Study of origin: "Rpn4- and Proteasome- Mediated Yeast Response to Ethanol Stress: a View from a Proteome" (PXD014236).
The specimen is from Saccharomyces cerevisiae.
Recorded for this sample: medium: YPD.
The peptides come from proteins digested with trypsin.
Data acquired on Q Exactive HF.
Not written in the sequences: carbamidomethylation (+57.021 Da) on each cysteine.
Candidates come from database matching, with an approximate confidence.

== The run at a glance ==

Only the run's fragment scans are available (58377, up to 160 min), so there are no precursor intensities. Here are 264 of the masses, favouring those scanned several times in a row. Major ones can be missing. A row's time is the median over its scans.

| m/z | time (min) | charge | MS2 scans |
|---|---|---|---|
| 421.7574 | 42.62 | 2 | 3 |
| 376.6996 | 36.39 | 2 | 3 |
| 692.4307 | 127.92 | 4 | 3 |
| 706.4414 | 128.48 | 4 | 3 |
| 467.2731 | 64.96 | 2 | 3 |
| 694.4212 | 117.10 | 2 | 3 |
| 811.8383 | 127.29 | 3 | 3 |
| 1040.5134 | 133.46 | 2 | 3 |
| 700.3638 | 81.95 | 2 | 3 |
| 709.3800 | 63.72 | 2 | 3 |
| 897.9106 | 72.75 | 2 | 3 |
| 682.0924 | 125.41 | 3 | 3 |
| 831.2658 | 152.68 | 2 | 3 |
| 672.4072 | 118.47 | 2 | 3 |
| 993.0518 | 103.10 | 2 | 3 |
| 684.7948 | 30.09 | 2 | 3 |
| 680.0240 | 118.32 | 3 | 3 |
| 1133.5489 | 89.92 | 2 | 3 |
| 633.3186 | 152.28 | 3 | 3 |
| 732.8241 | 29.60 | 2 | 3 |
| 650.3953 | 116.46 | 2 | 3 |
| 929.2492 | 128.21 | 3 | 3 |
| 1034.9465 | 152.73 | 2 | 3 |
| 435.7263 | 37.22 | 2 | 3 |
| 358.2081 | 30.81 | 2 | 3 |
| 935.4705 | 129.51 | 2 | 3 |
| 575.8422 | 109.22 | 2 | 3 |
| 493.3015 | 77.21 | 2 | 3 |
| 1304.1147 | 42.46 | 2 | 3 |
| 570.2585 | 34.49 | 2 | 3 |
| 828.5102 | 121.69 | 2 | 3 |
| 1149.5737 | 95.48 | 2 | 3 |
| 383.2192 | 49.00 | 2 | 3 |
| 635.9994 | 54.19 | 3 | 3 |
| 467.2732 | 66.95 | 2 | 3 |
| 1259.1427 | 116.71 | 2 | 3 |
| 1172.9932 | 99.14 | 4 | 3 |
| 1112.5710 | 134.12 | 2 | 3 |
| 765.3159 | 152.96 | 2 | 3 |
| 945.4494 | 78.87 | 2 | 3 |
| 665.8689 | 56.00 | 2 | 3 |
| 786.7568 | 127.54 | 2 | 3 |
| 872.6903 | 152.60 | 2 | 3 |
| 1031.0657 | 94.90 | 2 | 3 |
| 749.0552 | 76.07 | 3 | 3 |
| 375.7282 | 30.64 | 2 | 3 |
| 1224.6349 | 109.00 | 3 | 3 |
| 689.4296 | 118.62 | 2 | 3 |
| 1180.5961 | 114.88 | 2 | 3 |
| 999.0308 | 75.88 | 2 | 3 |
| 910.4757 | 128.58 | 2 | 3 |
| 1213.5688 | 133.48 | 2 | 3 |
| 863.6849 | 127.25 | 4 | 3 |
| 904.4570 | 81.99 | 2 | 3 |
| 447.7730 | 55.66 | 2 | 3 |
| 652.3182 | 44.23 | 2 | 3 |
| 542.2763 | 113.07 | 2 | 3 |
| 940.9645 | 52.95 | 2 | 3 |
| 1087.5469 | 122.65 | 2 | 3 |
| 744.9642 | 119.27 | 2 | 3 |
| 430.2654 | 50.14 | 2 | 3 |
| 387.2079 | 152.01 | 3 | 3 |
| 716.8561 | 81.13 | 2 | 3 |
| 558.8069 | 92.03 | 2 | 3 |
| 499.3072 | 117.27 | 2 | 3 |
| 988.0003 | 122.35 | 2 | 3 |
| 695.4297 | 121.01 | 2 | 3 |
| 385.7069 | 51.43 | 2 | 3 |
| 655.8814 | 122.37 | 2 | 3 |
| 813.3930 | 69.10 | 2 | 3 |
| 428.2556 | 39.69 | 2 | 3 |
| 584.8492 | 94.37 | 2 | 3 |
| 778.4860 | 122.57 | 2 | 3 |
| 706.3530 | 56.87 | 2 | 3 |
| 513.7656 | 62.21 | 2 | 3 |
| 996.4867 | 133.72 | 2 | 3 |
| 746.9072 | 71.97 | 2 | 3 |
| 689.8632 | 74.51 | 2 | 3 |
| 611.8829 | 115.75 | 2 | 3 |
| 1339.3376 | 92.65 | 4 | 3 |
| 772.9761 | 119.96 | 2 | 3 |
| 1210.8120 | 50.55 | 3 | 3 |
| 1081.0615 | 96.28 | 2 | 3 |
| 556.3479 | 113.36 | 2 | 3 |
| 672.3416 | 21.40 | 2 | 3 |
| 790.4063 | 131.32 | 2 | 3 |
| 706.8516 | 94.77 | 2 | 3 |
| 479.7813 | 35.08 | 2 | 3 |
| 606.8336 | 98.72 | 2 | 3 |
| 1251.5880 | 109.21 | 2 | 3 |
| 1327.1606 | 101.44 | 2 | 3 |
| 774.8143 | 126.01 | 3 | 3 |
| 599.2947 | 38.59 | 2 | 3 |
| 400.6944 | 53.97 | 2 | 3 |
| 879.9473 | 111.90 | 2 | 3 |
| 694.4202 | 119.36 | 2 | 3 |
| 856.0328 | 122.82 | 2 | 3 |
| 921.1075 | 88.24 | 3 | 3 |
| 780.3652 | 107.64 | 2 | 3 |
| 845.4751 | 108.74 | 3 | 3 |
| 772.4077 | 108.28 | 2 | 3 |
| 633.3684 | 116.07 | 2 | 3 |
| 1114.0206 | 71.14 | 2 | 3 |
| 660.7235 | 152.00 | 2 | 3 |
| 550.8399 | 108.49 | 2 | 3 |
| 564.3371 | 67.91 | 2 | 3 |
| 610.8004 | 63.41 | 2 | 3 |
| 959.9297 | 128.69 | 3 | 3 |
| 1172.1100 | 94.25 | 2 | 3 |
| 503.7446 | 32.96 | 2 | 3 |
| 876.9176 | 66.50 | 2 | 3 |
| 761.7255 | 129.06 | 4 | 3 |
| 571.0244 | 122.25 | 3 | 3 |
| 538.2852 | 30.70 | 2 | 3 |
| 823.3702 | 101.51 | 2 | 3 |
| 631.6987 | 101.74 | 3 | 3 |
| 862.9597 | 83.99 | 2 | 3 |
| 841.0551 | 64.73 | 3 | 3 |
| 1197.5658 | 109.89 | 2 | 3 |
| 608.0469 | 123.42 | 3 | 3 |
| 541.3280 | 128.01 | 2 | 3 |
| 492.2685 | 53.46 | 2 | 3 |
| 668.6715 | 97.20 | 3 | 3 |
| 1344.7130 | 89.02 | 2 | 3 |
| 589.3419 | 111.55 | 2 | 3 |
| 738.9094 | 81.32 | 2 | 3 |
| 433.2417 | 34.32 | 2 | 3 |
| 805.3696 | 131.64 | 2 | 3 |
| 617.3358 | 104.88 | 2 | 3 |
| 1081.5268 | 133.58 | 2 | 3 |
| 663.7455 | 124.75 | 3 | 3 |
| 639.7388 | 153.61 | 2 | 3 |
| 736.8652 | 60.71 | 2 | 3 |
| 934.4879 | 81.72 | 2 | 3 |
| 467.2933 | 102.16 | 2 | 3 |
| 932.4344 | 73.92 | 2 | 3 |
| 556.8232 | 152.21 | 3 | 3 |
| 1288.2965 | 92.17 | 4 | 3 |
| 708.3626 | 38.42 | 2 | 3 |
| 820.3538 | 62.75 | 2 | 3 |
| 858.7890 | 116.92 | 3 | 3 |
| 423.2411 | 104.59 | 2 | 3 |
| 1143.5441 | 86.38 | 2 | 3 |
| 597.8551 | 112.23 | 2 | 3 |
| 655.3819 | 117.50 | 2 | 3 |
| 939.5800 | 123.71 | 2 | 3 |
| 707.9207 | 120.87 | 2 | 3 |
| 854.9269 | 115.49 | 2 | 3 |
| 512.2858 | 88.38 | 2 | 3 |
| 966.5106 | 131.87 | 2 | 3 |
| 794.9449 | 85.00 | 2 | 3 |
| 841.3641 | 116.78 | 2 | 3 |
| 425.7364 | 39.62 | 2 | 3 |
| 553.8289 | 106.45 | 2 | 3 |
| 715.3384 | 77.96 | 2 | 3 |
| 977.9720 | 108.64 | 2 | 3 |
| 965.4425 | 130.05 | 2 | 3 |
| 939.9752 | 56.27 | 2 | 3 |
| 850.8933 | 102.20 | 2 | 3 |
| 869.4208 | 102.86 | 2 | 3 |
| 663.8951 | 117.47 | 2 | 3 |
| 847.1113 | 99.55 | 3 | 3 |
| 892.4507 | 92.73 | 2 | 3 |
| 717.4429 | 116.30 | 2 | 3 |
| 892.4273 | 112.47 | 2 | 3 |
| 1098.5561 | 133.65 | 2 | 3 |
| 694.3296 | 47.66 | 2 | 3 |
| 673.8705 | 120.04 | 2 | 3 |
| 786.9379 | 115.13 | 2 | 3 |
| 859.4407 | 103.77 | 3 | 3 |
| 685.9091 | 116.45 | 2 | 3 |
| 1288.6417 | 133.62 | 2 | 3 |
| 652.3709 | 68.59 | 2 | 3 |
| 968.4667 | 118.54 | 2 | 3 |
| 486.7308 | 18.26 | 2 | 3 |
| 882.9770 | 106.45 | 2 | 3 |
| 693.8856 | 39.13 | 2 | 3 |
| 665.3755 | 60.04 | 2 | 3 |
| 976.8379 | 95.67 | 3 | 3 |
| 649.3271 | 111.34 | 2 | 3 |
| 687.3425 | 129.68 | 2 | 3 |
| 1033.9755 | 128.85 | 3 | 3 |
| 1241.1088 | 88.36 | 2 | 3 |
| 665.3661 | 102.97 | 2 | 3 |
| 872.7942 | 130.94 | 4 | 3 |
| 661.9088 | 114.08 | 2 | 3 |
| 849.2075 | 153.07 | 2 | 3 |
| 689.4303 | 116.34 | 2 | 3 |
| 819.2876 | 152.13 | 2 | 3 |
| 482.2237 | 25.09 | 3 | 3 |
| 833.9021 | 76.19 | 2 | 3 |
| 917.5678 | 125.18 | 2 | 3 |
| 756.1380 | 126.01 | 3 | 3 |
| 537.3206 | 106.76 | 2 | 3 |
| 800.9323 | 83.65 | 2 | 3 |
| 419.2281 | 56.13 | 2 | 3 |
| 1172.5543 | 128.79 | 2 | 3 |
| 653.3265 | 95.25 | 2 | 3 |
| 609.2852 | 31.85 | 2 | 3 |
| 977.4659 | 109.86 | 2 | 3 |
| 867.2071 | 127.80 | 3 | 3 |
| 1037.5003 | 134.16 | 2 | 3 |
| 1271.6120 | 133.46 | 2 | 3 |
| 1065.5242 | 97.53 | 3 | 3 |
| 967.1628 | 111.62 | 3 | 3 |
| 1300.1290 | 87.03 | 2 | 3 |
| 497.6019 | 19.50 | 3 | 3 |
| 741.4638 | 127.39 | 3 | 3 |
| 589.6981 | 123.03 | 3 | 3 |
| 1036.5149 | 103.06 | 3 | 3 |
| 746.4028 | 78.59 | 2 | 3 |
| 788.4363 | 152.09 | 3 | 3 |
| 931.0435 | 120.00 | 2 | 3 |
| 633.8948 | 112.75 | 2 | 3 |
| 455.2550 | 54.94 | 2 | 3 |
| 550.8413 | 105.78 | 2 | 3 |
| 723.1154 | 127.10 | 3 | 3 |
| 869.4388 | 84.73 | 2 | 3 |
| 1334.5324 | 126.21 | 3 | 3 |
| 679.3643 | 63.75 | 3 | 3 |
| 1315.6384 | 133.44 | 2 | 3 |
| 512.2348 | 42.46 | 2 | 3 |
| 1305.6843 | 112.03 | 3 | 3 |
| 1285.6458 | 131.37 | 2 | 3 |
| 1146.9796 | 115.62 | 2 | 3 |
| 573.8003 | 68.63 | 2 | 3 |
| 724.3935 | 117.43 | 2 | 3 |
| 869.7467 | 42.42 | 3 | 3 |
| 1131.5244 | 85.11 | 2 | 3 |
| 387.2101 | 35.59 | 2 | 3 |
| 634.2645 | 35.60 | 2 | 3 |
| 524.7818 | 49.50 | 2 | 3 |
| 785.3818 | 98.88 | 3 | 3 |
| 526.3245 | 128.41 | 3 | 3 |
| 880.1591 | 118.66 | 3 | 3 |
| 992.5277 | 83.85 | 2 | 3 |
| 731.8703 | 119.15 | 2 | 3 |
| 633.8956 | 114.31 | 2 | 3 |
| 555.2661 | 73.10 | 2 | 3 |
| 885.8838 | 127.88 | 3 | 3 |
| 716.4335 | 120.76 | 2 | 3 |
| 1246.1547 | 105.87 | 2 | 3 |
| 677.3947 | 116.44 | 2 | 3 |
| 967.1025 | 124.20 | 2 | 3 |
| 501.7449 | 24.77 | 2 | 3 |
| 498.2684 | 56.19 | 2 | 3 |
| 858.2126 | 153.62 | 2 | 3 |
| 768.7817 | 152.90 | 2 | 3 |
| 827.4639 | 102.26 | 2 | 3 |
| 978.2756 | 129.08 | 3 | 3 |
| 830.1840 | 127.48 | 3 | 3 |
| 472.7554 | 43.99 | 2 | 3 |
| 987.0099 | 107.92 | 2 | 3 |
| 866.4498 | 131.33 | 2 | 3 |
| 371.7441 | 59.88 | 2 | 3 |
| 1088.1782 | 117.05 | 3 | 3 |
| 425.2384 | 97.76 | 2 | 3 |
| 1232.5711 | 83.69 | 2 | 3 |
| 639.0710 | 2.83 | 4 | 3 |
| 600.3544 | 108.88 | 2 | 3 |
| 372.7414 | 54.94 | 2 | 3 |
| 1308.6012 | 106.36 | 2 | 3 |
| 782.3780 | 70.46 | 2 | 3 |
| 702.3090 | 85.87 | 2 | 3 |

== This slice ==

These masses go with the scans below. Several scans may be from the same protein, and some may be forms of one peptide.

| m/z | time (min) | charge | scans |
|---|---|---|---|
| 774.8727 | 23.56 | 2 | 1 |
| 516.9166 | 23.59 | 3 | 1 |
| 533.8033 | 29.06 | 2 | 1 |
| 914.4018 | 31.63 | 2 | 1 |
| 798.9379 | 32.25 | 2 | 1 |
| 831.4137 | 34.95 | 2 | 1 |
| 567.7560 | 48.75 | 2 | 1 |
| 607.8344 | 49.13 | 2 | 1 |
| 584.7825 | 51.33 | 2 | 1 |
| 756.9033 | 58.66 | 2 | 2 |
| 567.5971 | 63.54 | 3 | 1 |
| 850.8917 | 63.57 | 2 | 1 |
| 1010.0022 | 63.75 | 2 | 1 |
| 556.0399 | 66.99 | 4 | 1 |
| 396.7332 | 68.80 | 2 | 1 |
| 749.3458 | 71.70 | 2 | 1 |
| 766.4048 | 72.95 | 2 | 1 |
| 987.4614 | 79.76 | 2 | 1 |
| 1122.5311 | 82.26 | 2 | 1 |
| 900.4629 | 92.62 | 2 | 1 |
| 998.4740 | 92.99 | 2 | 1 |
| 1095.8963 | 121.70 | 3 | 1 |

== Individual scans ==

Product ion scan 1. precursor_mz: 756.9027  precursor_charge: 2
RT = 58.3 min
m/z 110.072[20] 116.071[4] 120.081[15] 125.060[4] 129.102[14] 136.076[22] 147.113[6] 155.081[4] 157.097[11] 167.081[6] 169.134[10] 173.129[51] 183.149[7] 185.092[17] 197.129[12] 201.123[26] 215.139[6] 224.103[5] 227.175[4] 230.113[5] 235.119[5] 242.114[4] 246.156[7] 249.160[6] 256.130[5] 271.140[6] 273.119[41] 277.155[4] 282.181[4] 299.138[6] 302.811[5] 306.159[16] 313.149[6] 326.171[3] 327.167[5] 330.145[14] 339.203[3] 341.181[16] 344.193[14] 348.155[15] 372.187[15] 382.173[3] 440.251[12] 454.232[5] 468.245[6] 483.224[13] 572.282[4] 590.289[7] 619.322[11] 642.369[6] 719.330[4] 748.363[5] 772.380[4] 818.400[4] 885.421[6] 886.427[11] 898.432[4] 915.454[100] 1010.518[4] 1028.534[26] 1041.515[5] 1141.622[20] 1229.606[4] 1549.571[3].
Matches:
1) TGNVLLPVEQSEAR (secure, 99%)
What each peak is: 246.156 = y2, 271.140 = int. GNV, 273.119 = b3, 326.171 = int. PVE, 344.193 = a4, 372.187 = b4, 454.232 = int. PVEQ, 468.245 = b5-NH3, 572.282 = y5-H2O, 590.289 = y5, 719.330 = y6, 818.400 = y7, 898.432 = y8-NH3, 915.454 = y8, 1010.518 = y9-H2O, 1028.534 = y9, 1141.622 = y10

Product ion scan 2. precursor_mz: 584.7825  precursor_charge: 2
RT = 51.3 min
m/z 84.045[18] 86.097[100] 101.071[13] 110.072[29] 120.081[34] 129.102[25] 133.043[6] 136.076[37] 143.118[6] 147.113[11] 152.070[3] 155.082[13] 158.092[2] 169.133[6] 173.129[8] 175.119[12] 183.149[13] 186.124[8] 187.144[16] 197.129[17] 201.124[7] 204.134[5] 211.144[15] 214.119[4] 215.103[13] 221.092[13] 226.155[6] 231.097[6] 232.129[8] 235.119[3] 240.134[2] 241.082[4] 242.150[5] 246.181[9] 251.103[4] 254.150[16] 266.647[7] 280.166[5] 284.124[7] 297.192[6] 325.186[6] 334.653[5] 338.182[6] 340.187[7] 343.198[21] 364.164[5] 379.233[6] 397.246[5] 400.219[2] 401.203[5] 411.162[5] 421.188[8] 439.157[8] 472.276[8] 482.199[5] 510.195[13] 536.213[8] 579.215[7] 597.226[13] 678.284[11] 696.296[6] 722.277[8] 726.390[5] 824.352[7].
Matches:
1) ADDHASVQINV (secure, 99%)
What each peak is: 84.045 = imm Q-NH3, 86.097 = imm L/I, 101.071 = imm Q, 110.072 = imm H, 214.119 = y2-H2O, 215.103 = y2-NH3, 232.129 = y2, 411.162 = a4, 439.157 = b4, 482.199 = a5, 510.195 = b5, 579.215 = b6-H2O, 597.226 = b6, 678.284 = b7-H2O, 696.296 = b7, 824.352 = b8

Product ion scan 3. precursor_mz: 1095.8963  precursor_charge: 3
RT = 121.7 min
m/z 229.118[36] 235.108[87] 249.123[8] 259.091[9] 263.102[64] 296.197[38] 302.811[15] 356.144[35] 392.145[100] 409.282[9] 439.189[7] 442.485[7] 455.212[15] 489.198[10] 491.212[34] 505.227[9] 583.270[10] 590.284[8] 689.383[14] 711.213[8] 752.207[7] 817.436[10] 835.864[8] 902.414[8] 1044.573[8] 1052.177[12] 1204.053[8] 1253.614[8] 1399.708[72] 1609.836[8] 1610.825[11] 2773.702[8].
Matches: no peptide assigned

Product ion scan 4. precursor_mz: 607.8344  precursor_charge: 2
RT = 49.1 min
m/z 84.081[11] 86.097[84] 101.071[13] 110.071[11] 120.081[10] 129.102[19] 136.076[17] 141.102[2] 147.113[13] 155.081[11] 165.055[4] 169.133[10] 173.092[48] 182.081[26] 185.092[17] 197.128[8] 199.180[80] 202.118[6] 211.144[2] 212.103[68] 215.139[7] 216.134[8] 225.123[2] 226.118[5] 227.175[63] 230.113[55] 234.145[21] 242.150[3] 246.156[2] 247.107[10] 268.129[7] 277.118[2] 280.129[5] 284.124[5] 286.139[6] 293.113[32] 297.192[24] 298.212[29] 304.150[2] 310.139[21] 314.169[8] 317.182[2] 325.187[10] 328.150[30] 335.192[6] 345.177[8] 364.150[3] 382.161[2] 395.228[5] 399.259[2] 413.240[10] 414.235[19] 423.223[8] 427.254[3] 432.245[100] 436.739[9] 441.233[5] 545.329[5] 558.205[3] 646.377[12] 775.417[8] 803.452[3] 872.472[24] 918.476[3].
Matches:
1) GATLPETIPTSK (secure, 99%)
What each peak is: 84.081 = imm K-NH3, 86.097 = imm L/I, 101.071 = a2, 129.102 = y1-H2O, 147.113 = y1, 155.081 = int. AT-H2O, 173.092 = int. AT, 197.128 = int. TL-H2O, 202.118 = a3, 211.144 = int. LP, 212.103 = b3-H2O, 215.139 = int. TL, 216.134 = y2-H2O, 230.113 = b3, 234.145 = y2, 268.129 = int. PTS-H2O, 286.139 = int. PTS, 310.139 = int. PET-H2O, 317.182 = y3-H2O, 325.187 = b4-H2O, 328.150 = int. PET, 335.192 = y3, 413.240 = int. TIPT, 414.235 = y4-H2O, 432.245 = y4, 436.739 = y8(2+), 441.233 = int. TLPE, 545.329 = y5, 646.377 = y6, 775.417 = y7, 872.472 = y8

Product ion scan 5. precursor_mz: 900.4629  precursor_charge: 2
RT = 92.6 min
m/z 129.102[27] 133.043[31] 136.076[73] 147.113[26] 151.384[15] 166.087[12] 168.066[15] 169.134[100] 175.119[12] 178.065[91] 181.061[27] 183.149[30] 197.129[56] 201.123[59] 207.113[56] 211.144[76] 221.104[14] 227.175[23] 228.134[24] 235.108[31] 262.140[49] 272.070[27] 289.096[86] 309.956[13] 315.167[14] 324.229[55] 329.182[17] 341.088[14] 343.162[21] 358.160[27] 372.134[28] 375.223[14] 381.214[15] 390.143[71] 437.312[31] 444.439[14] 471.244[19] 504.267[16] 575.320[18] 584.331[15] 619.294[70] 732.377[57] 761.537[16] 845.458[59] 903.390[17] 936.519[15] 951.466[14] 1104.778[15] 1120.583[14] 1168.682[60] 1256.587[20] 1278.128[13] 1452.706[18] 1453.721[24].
Matches:
1) CQTQNPLILIDEIDK (secure, 99%)
What each peak is: 129.102 = y1-H2O, 133.043 = a1, 147.113 = y1, 262.140 = y2, 272.070 = b2-NH3, 289.096 = b2, 324.229 = int. PLI, 358.160 = int. IDE, 372.134 = b3-H2O, 375.223 = y3, 390.143 = b3, 437.312 = int. PLIL, 471.244 = int. LIDE, 504.267 = y4, 619.294 = y5, 732.377 = y6, 845.458 = y7, 1168.682 = y10

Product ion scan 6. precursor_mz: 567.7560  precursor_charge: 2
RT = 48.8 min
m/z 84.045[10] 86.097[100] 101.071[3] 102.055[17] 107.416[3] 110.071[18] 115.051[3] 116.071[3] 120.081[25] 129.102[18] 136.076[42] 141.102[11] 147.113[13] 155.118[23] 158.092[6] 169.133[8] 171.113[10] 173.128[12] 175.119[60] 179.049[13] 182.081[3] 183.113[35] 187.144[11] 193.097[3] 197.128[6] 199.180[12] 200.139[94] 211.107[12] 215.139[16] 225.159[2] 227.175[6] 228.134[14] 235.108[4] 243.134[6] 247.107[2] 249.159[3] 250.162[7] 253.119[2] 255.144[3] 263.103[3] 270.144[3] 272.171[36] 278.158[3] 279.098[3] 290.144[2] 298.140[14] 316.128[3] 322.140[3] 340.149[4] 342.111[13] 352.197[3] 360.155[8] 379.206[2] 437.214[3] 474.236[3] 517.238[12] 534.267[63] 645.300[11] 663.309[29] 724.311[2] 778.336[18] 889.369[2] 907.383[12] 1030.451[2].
Matches:
1) NLEDEPFDR (secure, 99%)
What each peak is: 84.045 = imm E-H2O, 86.097 = imm L/I, 102.055 = imm E, 120.081 = imm F, 158.092 = y1-NH3, 175.119 = y1, 200.139 = a2, 211.107 = b2-NH3, 215.139 = int. LE-CO, 228.134 = b2, 235.108 = int. FD-CO, 243.134 = int. LE, 263.103 = int. FD, 290.144 = y2, 340.149 = b3-NH3, 360.155 = int. PFD, 437.214 = y3, 517.238 = y4-NH3, 534.267 = y4, 645.300 = y5-H2O, 663.309 = y5, 778.336 = y6, 889.369 = y7-H2O, 907.383 = y7

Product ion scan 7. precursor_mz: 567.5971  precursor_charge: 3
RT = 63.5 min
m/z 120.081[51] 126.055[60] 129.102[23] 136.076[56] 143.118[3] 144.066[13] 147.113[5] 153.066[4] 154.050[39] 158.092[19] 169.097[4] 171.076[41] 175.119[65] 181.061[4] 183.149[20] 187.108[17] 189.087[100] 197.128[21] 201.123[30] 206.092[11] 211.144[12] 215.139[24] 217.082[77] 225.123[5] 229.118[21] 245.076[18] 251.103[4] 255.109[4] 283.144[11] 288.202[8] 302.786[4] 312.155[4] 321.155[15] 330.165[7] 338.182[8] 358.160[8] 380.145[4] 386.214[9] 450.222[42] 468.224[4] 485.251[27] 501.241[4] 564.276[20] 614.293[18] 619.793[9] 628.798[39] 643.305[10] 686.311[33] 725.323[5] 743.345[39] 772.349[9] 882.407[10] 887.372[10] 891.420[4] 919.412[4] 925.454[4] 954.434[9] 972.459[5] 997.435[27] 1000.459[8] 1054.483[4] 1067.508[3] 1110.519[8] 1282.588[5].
Matches:
1) SELDELDREEFYR (secure, 99%)
What each peak is: 120.081 = imm F, 136.076 = imm Y, 158.092 = y1-NH3, 175.119 = y1, 189.087 = a2, 201.123 = int. LD-CO, 217.082 = b2, 229.118 = int. LD, 245.076 = int. DE, 312.155 = b3-H2O, 321.155 = y2-NH3, 330.165 = b3, 338.182 = y2, 358.160 = int. ELD, 450.222 = y6(2+), 468.224 = y3-NH3, 485.251 = y3, 564.276 = y8(2+), 614.293 = y4, 619.793 = y9-H2O(2+), 628.798 = y9(2+), 686.311 = y10(2+), 725.323 = y5-H2O, 882.407 = y6-NH3, 997.435 = y7-NH3, 1110.519 = y8-NH3

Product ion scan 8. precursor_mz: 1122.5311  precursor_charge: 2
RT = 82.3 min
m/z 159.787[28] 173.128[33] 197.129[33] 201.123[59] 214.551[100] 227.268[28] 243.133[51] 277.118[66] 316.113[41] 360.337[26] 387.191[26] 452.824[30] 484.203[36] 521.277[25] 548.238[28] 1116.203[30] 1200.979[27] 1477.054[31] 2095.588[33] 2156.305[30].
Matches: unknown

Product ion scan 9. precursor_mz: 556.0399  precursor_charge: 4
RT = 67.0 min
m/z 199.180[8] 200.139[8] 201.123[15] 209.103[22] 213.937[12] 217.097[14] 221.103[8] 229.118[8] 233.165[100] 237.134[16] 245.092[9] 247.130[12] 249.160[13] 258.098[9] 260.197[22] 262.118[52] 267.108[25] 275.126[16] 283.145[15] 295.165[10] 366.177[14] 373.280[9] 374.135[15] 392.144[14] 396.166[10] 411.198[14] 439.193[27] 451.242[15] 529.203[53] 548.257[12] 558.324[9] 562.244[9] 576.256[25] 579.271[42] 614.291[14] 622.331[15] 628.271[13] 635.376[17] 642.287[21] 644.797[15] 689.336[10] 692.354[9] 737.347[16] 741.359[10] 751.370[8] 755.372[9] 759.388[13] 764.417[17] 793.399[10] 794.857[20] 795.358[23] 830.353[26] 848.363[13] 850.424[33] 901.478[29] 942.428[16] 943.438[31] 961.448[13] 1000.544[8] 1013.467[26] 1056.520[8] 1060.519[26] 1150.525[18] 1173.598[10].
Matches:
1) FLDSVHHAGGSIVHEFDIIK (probable, 90%)
What each peak is: 233.165 = a2, 260.197 = y2, 373.280 = y3, 451.242 = y7(2+), 635.376 = y5, 692.354 = b19(3+), 764.417 = y6, 901.478 = y7, 1000.544 = y8

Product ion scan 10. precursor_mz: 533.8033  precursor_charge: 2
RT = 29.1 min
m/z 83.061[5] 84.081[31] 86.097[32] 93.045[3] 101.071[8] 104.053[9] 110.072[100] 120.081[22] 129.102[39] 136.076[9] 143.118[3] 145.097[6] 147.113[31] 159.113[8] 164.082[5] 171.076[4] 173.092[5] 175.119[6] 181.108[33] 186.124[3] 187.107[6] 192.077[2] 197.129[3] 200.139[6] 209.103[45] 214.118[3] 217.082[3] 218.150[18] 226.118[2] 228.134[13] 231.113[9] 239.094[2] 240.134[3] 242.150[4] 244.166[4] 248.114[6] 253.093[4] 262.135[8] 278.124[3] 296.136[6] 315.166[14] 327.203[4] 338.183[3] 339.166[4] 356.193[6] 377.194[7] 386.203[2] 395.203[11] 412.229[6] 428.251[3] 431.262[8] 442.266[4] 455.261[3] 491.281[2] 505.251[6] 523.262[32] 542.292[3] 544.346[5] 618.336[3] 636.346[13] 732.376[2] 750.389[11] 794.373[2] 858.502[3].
Matches:
1) HASVQINVAK (secure, 99%)
What each peak is: 84.081 = imm K-NH3, 86.097 = imm L/I, 101.071 = imm Q, 110.072 = imm H, 129.102 = y1-H2O, 147.113 = y1, 159.113 = int. SV-CO, 181.108 = a2, 186.124 = int. NV-CO, 187.107 = int. SV, 200.139 = y2-H2O, 209.103 = b2, 214.118 = int. NV, 218.150 = y2, 228.134 = int. VQ, 242.150 = int. QI, 262.135 = b5(2+), 278.124 = b3-H2O, 296.136 = b3, 315.166 = int. SVQ, 327.203 = int. INV, 356.193 = int. QIN, 377.194 = b4-H2O, 386.203 = int. ASVQ, 395.203 = b4, 428.251 = int. SVQI, 431.262 = y4, 455.261 = int. VQIN, 505.251 = b5-H2O, 523.262 = b5, 544.346 = y5, 618.336 = b6-H2O, 636.346 = b6, 732.376 = b7-H2O, 750.389 = b7, 858.502 = y8

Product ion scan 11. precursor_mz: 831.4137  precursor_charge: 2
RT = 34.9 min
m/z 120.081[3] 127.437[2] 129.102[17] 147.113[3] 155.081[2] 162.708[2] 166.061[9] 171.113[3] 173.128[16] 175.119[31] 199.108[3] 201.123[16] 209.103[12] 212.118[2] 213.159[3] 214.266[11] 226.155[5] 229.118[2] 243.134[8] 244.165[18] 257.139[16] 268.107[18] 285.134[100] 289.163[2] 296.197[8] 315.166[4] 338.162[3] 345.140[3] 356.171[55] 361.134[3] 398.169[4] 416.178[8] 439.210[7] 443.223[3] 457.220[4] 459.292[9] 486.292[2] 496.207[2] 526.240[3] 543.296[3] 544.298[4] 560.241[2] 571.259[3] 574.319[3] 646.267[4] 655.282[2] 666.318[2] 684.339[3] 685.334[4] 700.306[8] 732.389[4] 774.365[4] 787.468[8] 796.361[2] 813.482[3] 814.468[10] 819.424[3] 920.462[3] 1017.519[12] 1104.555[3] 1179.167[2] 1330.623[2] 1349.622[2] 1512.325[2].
Matches:
1) LSIEDSPTSSADSKPK (secure, 99%)
What each peak is: 129.102 = y1-H2O, 147.113 = y1, 173.128 = a2, 201.123 = b2, 226.155 = y2-H2O, 244.165 = y2, 296.197 = b3-H2O, 459.292 = y4, 574.319 = y5, 732.389 = y7, 819.424 = y8, 920.462 = y9, 1017.519 = y10, 1104.555 = y11, 1330.623 = y13-H2O

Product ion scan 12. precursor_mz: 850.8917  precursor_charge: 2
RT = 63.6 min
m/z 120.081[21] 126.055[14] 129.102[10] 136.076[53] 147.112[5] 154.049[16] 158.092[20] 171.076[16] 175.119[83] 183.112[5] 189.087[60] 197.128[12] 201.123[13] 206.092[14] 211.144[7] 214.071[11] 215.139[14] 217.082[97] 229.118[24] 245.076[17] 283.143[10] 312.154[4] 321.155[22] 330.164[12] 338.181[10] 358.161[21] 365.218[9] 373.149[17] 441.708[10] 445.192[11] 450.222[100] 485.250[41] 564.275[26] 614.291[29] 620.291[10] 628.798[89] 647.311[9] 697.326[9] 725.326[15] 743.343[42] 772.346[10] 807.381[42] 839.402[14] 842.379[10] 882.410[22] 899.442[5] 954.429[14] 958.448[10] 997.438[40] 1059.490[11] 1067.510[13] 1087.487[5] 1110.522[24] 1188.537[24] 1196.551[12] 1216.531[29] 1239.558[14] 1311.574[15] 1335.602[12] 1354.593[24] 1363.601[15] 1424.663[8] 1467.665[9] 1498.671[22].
Same neutral mass as scan 7, in a different charge state and at about the same time. The peaks in common include scan 7's b3, y1, y2, y3, y4, y6(2+), y8(2+) and y9(2+).
Matches:
1) SELDELDREEFYR (secure, 99%)
What each peak is: 120.081 = imm F, 136.076 = imm Y, 158.092 = y1-NH3, 175.119 = y1, 189.087 = a2, 201.123 = int. LD-CO, 217.082 = b2, 229.118 = int. LD, 245.076 = int. DE, 312.154 = b3-H2O, 321.155 = y2-NH3, 330.164 = b3, 338.181 = y2, 358.161 = int. ELD, 441.708 = y6-NH3(2+), 445.192 = b4, 450.222 = y6(2+), 485.250 = y3, 564.275 = y8(2+), 614.291 = y4, 620.291 = y9-NH3(2+), 628.798 = y9(2+), 725.326 = y5-H2O, 743.343 = y5, 807.381 = y12(2+), 842.379 = p-NH3(2+), 882.410 = y6-NH3, 899.442 = y6, 958.448 = b8, 997.438 = y7-NH3, 1059.490 = a9, 1087.487 = b9, 1110.522 = y8-NH3, 1188.537 = a10, 1216.531 = b10, 1239.558 = y9-NH3, 1335.602 = a11, 1354.593 = y10-NH3, 1363.601 = b11, 1467.665 = y11-NH3

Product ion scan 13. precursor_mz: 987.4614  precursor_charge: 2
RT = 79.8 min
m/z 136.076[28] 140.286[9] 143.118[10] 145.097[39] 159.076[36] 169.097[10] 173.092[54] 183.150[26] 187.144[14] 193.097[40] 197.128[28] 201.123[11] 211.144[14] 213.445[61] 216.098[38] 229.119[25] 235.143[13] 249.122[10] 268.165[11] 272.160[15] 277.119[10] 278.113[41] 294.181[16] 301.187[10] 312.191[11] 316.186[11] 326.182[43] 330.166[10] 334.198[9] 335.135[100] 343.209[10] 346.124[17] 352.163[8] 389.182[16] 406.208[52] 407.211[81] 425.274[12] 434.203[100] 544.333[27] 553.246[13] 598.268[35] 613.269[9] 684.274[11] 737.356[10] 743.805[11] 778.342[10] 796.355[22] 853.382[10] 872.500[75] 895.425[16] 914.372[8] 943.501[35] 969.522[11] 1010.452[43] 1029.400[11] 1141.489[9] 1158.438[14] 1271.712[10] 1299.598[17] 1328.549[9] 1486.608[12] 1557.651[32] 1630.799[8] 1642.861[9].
Matches:
1) SAGLENSHVDMTEDAITAL (probable, 85%)
What each peak is: 159.076 = b2, 216.098 = b3, 743.805 = b14(2+), 778.342 = b8-H2O, 796.355 = b8, 895.425 = b9, 1010.452 = b10, 1141.489 = b11, 1486.608 = b14, 1557.651 = b15

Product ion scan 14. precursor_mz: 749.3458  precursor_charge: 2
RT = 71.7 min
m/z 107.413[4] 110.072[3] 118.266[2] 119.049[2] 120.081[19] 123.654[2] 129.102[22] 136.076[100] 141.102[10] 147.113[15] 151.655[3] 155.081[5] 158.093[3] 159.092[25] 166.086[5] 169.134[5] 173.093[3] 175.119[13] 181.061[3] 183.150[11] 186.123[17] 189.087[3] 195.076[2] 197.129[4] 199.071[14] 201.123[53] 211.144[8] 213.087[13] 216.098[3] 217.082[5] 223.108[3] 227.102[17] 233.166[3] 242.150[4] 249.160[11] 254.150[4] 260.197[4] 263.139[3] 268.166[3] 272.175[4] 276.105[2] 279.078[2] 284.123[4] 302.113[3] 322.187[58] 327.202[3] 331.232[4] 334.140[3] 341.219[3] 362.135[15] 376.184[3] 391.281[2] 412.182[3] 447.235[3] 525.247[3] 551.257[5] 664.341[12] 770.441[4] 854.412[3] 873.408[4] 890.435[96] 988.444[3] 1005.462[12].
Matches:
1) ESYIDPEINDFR (secure, 99%)
What each peak is: 120.081 = imm F, 136.076 = imm Y, 158.093 = y1-NH3, 175.119 = y1, 189.087 = a2, 199.071 = b2-H2O, 213.087 = int. DP, 217.082 = b2, 227.102 = int. PE, 322.187 = y2, 362.135 = b3-H2O, 551.257 = y4, 664.341 = y5, 873.408 = y7-NH3, 890.435 = y7, 988.444 = y8-NH3, 1005.462 = y8

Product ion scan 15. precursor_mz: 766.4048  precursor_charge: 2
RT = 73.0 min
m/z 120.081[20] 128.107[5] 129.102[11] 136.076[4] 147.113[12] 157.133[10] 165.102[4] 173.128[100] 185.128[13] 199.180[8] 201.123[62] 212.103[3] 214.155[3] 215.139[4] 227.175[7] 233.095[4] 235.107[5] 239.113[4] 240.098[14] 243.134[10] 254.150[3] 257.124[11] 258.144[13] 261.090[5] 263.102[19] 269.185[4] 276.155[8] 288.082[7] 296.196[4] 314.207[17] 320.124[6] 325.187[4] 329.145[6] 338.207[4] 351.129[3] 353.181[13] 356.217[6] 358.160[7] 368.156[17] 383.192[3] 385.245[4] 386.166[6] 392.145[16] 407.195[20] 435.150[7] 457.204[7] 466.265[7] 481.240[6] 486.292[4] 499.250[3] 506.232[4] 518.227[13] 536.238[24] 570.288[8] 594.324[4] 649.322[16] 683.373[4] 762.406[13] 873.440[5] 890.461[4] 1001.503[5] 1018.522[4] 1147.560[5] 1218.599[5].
Matches:
1) SILAEQQLIEMEK (secure, 99%)
What each peak is: 129.102 = y1-H2O, 147.113 = y1, 157.133 = int. LA-CO, 173.128 = a2, 185.128 = int. LA, 199.180 = int. IL-CO, 201.123 = b2, 215.139 = int. IE-CO, 227.175 = int. IL, 233.095 = int. EM-CO, 243.134 = int. IE, 257.124 = int. QQ, 258.144 = y2-H2O, 261.090 = int. EM, 276.155 = y2, 296.196 = b3-H2O, 314.207 = b3, 329.145 = int. AEQ, 338.207 = int. LIE-H2O, 356.217 = int. LIE, 368.156 = int. EQQ-H2O, 385.245 = b4, 386.166 = int. EQQ, 407.195 = y3, 457.204 = int. AEQQ, 499.250 = int. EQQL, 518.227 = y4-H2O, 536.238 = y4, 649.322 = y5, 762.406 = y6, 873.440 = y7-NH3, 890.461 = y7, 1001.503 = y8-NH3, 1018.522 = y8, 1147.560 = y9, 1218.599 = y10

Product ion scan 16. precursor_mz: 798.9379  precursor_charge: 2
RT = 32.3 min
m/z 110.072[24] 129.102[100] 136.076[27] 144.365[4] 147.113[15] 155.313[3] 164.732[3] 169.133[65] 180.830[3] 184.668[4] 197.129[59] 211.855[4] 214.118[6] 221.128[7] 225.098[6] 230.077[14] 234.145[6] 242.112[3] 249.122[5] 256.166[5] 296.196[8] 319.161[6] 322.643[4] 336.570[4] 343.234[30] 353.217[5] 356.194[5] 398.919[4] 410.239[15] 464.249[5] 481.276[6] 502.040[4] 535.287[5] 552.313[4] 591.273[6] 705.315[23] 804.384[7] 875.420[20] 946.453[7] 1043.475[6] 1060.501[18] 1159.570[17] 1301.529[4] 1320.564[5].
Matches:
1) IKPVVNAAVNDNQSK (secure, 99%)
What each peak is: 129.102 = y1-H2O, 147.113 = y1, 234.145 = y2, 296.196 = int. PVV, 353.217 = b7-NH3(2+), 356.194 = int. VNAA, 410.239 = int. PVVN, 481.276 = int. PVVNA, 552.313 = b11-H2O(2+), 591.273 = y5, 705.315 = y6, 804.384 = y7, 875.420 = y8, 946.453 = y9, 1043.475 = y10-NH3, 1060.501 = y10, 1159.570 = y11

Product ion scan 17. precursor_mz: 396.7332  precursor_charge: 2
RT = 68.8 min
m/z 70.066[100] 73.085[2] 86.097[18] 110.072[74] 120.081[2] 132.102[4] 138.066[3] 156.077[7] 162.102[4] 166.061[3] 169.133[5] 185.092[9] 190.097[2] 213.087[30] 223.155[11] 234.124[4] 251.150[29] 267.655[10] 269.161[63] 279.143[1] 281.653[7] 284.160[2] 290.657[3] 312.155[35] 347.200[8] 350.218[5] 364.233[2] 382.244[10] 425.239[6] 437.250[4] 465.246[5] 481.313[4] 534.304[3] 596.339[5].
Matches:
1) VPDVLHL (secure, 99%)
What each peak is: 70.066 = imm P, 86.097 = imm L/I, 110.072 = imm H, 132.102 = y1, 169.133 = a2, 185.092 = int. PD-CO, 213.087 = int. PD, 251.150 = y2-H2O, 269.161 = y2, 284.160 = a3, 312.155 = b3, 347.200 = y6(2+), 350.218 = int. VLH, 364.233 = y3-H2O, 382.244 = y3, 425.239 = int. PDVL, 465.246 = int. DVLH, 481.313 = y4, 596.339 = y5

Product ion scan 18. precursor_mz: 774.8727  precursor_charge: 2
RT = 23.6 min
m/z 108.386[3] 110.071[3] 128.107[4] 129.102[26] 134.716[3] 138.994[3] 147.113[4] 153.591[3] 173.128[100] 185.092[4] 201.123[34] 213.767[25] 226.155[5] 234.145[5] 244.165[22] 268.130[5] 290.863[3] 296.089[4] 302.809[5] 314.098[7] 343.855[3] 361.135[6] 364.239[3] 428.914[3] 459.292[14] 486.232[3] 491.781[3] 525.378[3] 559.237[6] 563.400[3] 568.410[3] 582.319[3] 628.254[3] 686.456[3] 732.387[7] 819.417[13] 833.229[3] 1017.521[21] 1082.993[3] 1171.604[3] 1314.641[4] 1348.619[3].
Against scan 11, the neutral mass is about 113.08 Da lighter. The peaks in common include scan 11's y1, y2, y4, y7, y8 and y10.
Matches:
1) SIEDSPTSSADSKPK (secure, 99%)
What each peak is: 129.102 = y1-H2O, 147.113 = y1, 173.128 = a2, 185.092 = int. SP, 201.123 = b2, 226.155 = y2-H2O, 244.165 = y2, 361.135 = int. SSAD, 459.292 = y4, 559.237 = int. PTSSAD, 732.387 = y7, 819.417 = y8, 1017.521 = y10, 1348.619 = y13

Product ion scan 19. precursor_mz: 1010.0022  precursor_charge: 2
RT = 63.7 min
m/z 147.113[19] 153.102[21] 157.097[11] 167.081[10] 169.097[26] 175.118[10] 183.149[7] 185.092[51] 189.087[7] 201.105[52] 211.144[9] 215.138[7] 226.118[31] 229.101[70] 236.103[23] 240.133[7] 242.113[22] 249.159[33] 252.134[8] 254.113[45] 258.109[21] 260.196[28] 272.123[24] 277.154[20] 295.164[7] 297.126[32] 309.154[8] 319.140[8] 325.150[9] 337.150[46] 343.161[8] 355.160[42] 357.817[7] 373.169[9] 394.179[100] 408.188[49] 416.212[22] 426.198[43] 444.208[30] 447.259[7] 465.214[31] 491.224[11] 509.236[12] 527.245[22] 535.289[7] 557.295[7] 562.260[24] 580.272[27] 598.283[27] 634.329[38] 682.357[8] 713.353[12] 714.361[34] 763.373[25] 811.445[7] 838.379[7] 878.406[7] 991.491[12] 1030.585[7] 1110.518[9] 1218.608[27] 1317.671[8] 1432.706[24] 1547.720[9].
Matches:
1) TEIKDDVVQLDEPQFSR (probable, 90%)
What each peak is: 175.118 = y1, 634.329 = y5, 763.373 = y6, 878.406 = y7, 991.491 = y8, 1218.608 = y10, 1317.671 = y11, 1432.706 = y12, 1547.720 = y13

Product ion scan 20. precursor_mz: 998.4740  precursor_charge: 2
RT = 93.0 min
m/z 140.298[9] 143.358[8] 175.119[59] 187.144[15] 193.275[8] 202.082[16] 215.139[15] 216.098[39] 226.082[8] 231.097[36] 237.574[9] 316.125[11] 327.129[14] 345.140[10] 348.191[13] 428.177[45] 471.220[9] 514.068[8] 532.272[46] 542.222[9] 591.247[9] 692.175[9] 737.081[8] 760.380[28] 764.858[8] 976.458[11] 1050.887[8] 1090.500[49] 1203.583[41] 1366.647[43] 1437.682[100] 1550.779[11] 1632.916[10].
Matches:
1) TENTIAYINSELDELDR (secure, 99%)
What each peak is: 175.119 = y1, 187.144 = int. TI-CO, 202.082 = int. NS, 215.139 = int. TI, 216.098 = int. NT, 231.097 = b2, 327.129 = b3-H2O, 345.140 = b3, 348.191 = int. IAY, 428.177 = b4-H2O, 532.272 = y4, 760.380 = y6, 976.458 = y8, 1090.500 = y9, 1203.583 = y10, 1366.647 = y11, 1437.682 = y12, 1550.779 = y13

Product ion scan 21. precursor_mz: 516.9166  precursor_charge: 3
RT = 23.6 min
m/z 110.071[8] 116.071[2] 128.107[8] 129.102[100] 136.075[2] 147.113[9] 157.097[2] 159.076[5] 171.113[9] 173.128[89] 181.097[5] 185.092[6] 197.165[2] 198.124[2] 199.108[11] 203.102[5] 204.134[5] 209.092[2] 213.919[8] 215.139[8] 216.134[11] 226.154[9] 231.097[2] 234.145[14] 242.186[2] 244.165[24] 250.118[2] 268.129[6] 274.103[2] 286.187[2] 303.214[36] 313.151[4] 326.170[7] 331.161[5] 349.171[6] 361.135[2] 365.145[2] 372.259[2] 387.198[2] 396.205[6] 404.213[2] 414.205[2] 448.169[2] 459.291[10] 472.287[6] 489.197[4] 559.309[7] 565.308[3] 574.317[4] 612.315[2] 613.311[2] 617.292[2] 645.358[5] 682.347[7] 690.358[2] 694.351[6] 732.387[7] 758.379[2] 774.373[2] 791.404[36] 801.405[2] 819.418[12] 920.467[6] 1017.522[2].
Same neutral mass as scan 18, at another charge and at about the same time. The peaks in common include that scan's y1, y2, y4, y7, y8 and y10.
Matches:
1) SIEDSPTSSADSKPK (secure, 99%)
What each peak is: 129.102 = y1-H2O, 147.113 = y1, 173.128 = a2, 226.154 = y2-H2O, 244.165 = y2, 274.103 = int. SAD, 313.151 = int. DSK-H2O, 331.161 = int. DSK, 361.135 = int. SSAD, 372.259 = y3, 459.291 = y4, 574.317 = y5, 645.358 = y6, 732.387 = y7, 801.405 = y8-H2O, 819.418 = y8, 920.467 = y9, 1017.522 = y10

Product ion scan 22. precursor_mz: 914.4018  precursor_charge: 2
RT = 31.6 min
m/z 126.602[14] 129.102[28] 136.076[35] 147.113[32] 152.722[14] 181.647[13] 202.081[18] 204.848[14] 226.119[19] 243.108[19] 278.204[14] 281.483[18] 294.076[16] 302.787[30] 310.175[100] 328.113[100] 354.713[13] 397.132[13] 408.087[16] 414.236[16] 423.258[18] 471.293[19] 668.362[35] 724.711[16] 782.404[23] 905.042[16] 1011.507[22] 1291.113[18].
Matches:
1) PDDNSNSSTQNSSALYK (probable, 90%)
What each peak is: 129.102 = y1-H2O, 136.076 = imm Y, 147.113 = y1, 202.081 = int. NS, 243.108 = int. QN, 310.175 = y2, 328.113 = b3, 423.258 = y3, 668.362 = y6, 782.404 = y7, 1011.507 = y9

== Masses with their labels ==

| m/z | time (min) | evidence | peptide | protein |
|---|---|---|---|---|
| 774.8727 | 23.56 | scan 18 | SIEDSPTSSADSKPK | PIM1 |
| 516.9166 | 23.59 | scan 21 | SIEDSPTSSADSKPK | PIM1 |
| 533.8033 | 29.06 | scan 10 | HASVQINVAK | RPS21A (or a close relative) |
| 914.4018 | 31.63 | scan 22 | PDDNSNSSTQNSSALYK | RSC2 |
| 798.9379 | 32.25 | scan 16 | IKPVVNAAVNDNQSK | IST2 |
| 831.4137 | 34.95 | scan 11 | LSIEDSPTSSADSKPK | PIM1 |
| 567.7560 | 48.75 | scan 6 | NLEDEPFDR | PIM1 |
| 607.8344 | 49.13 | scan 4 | GATLPETIPTSK | IST2 |
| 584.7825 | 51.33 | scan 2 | ADDHASVQINV | RPS21A (or a close relative) |
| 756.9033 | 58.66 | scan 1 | TGNVLLPVEQSEAR | YKE2 |
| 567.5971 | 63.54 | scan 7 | SELDELDREEFYR | VMA8 |
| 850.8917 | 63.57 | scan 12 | SELDELDREEFYR | VMA8 |
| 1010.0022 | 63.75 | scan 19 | TEIKDDVVQLDEPQFSR | TOM22 |
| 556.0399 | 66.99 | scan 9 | FLDSVHHAGGSIVHEFDIIK | PBI2 |
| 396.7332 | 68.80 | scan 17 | VPDVLHL | PBI2 |
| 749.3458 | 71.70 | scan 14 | ESYIDPEINDFR | VMA8 |
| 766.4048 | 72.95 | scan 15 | SILAEQQLIEMEK | TOM22 |
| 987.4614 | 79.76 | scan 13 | SAGLENSHVDMTEDAITAL | PIM1 |
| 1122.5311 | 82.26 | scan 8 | unassigned | - |
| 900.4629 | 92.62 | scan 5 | CQTQNPLILIDEIDK | PIM1 |
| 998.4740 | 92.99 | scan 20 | TENTIAYINSELDELDR | VMA8 |
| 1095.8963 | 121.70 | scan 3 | unassigned | - |

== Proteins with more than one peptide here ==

- Scans 2 and 10: 2 peptides of Small ribosomal subunit protein eS21A (RPS21A, P0C0V8). These scans cover residues 26-38 of its 87 residues. Each could also come from a close relative.
- Scans 4 and 16: 2 peptides of Increased sodium tolerance protein 2 (IST2, P38250). These scans cover residues 734-745 and 831-845 of its 946 residues.
- Scans 5, 6, 11, 13, 18 and 21: 5 peptides of Lon protease homolog, mitochondrial (PIM1, P36775). These scans cover residues 382-390, 689-703, 791-809 and 841-856 of its 1133 residues.
- Scans 7, 12, 14 and 20: 3 peptides of V-type proton ATPase subunit D (VMA8, P32610). These scans cover residues 110-121 and 181-202 of its 256 residues.
- Scans 9 and 17: 2 peptides of Protease B inhibitor 2 (PBI2, P0CT04). These scans cover residues 21-40 and 46-52 of its 75 residues.
- Scans 15 and 19: 2 peptides of Mitochondrial import receptor subunit TOM22 (TOM22, P49334). These scans cover residues 5-21 and 116-128 of its 152 residues.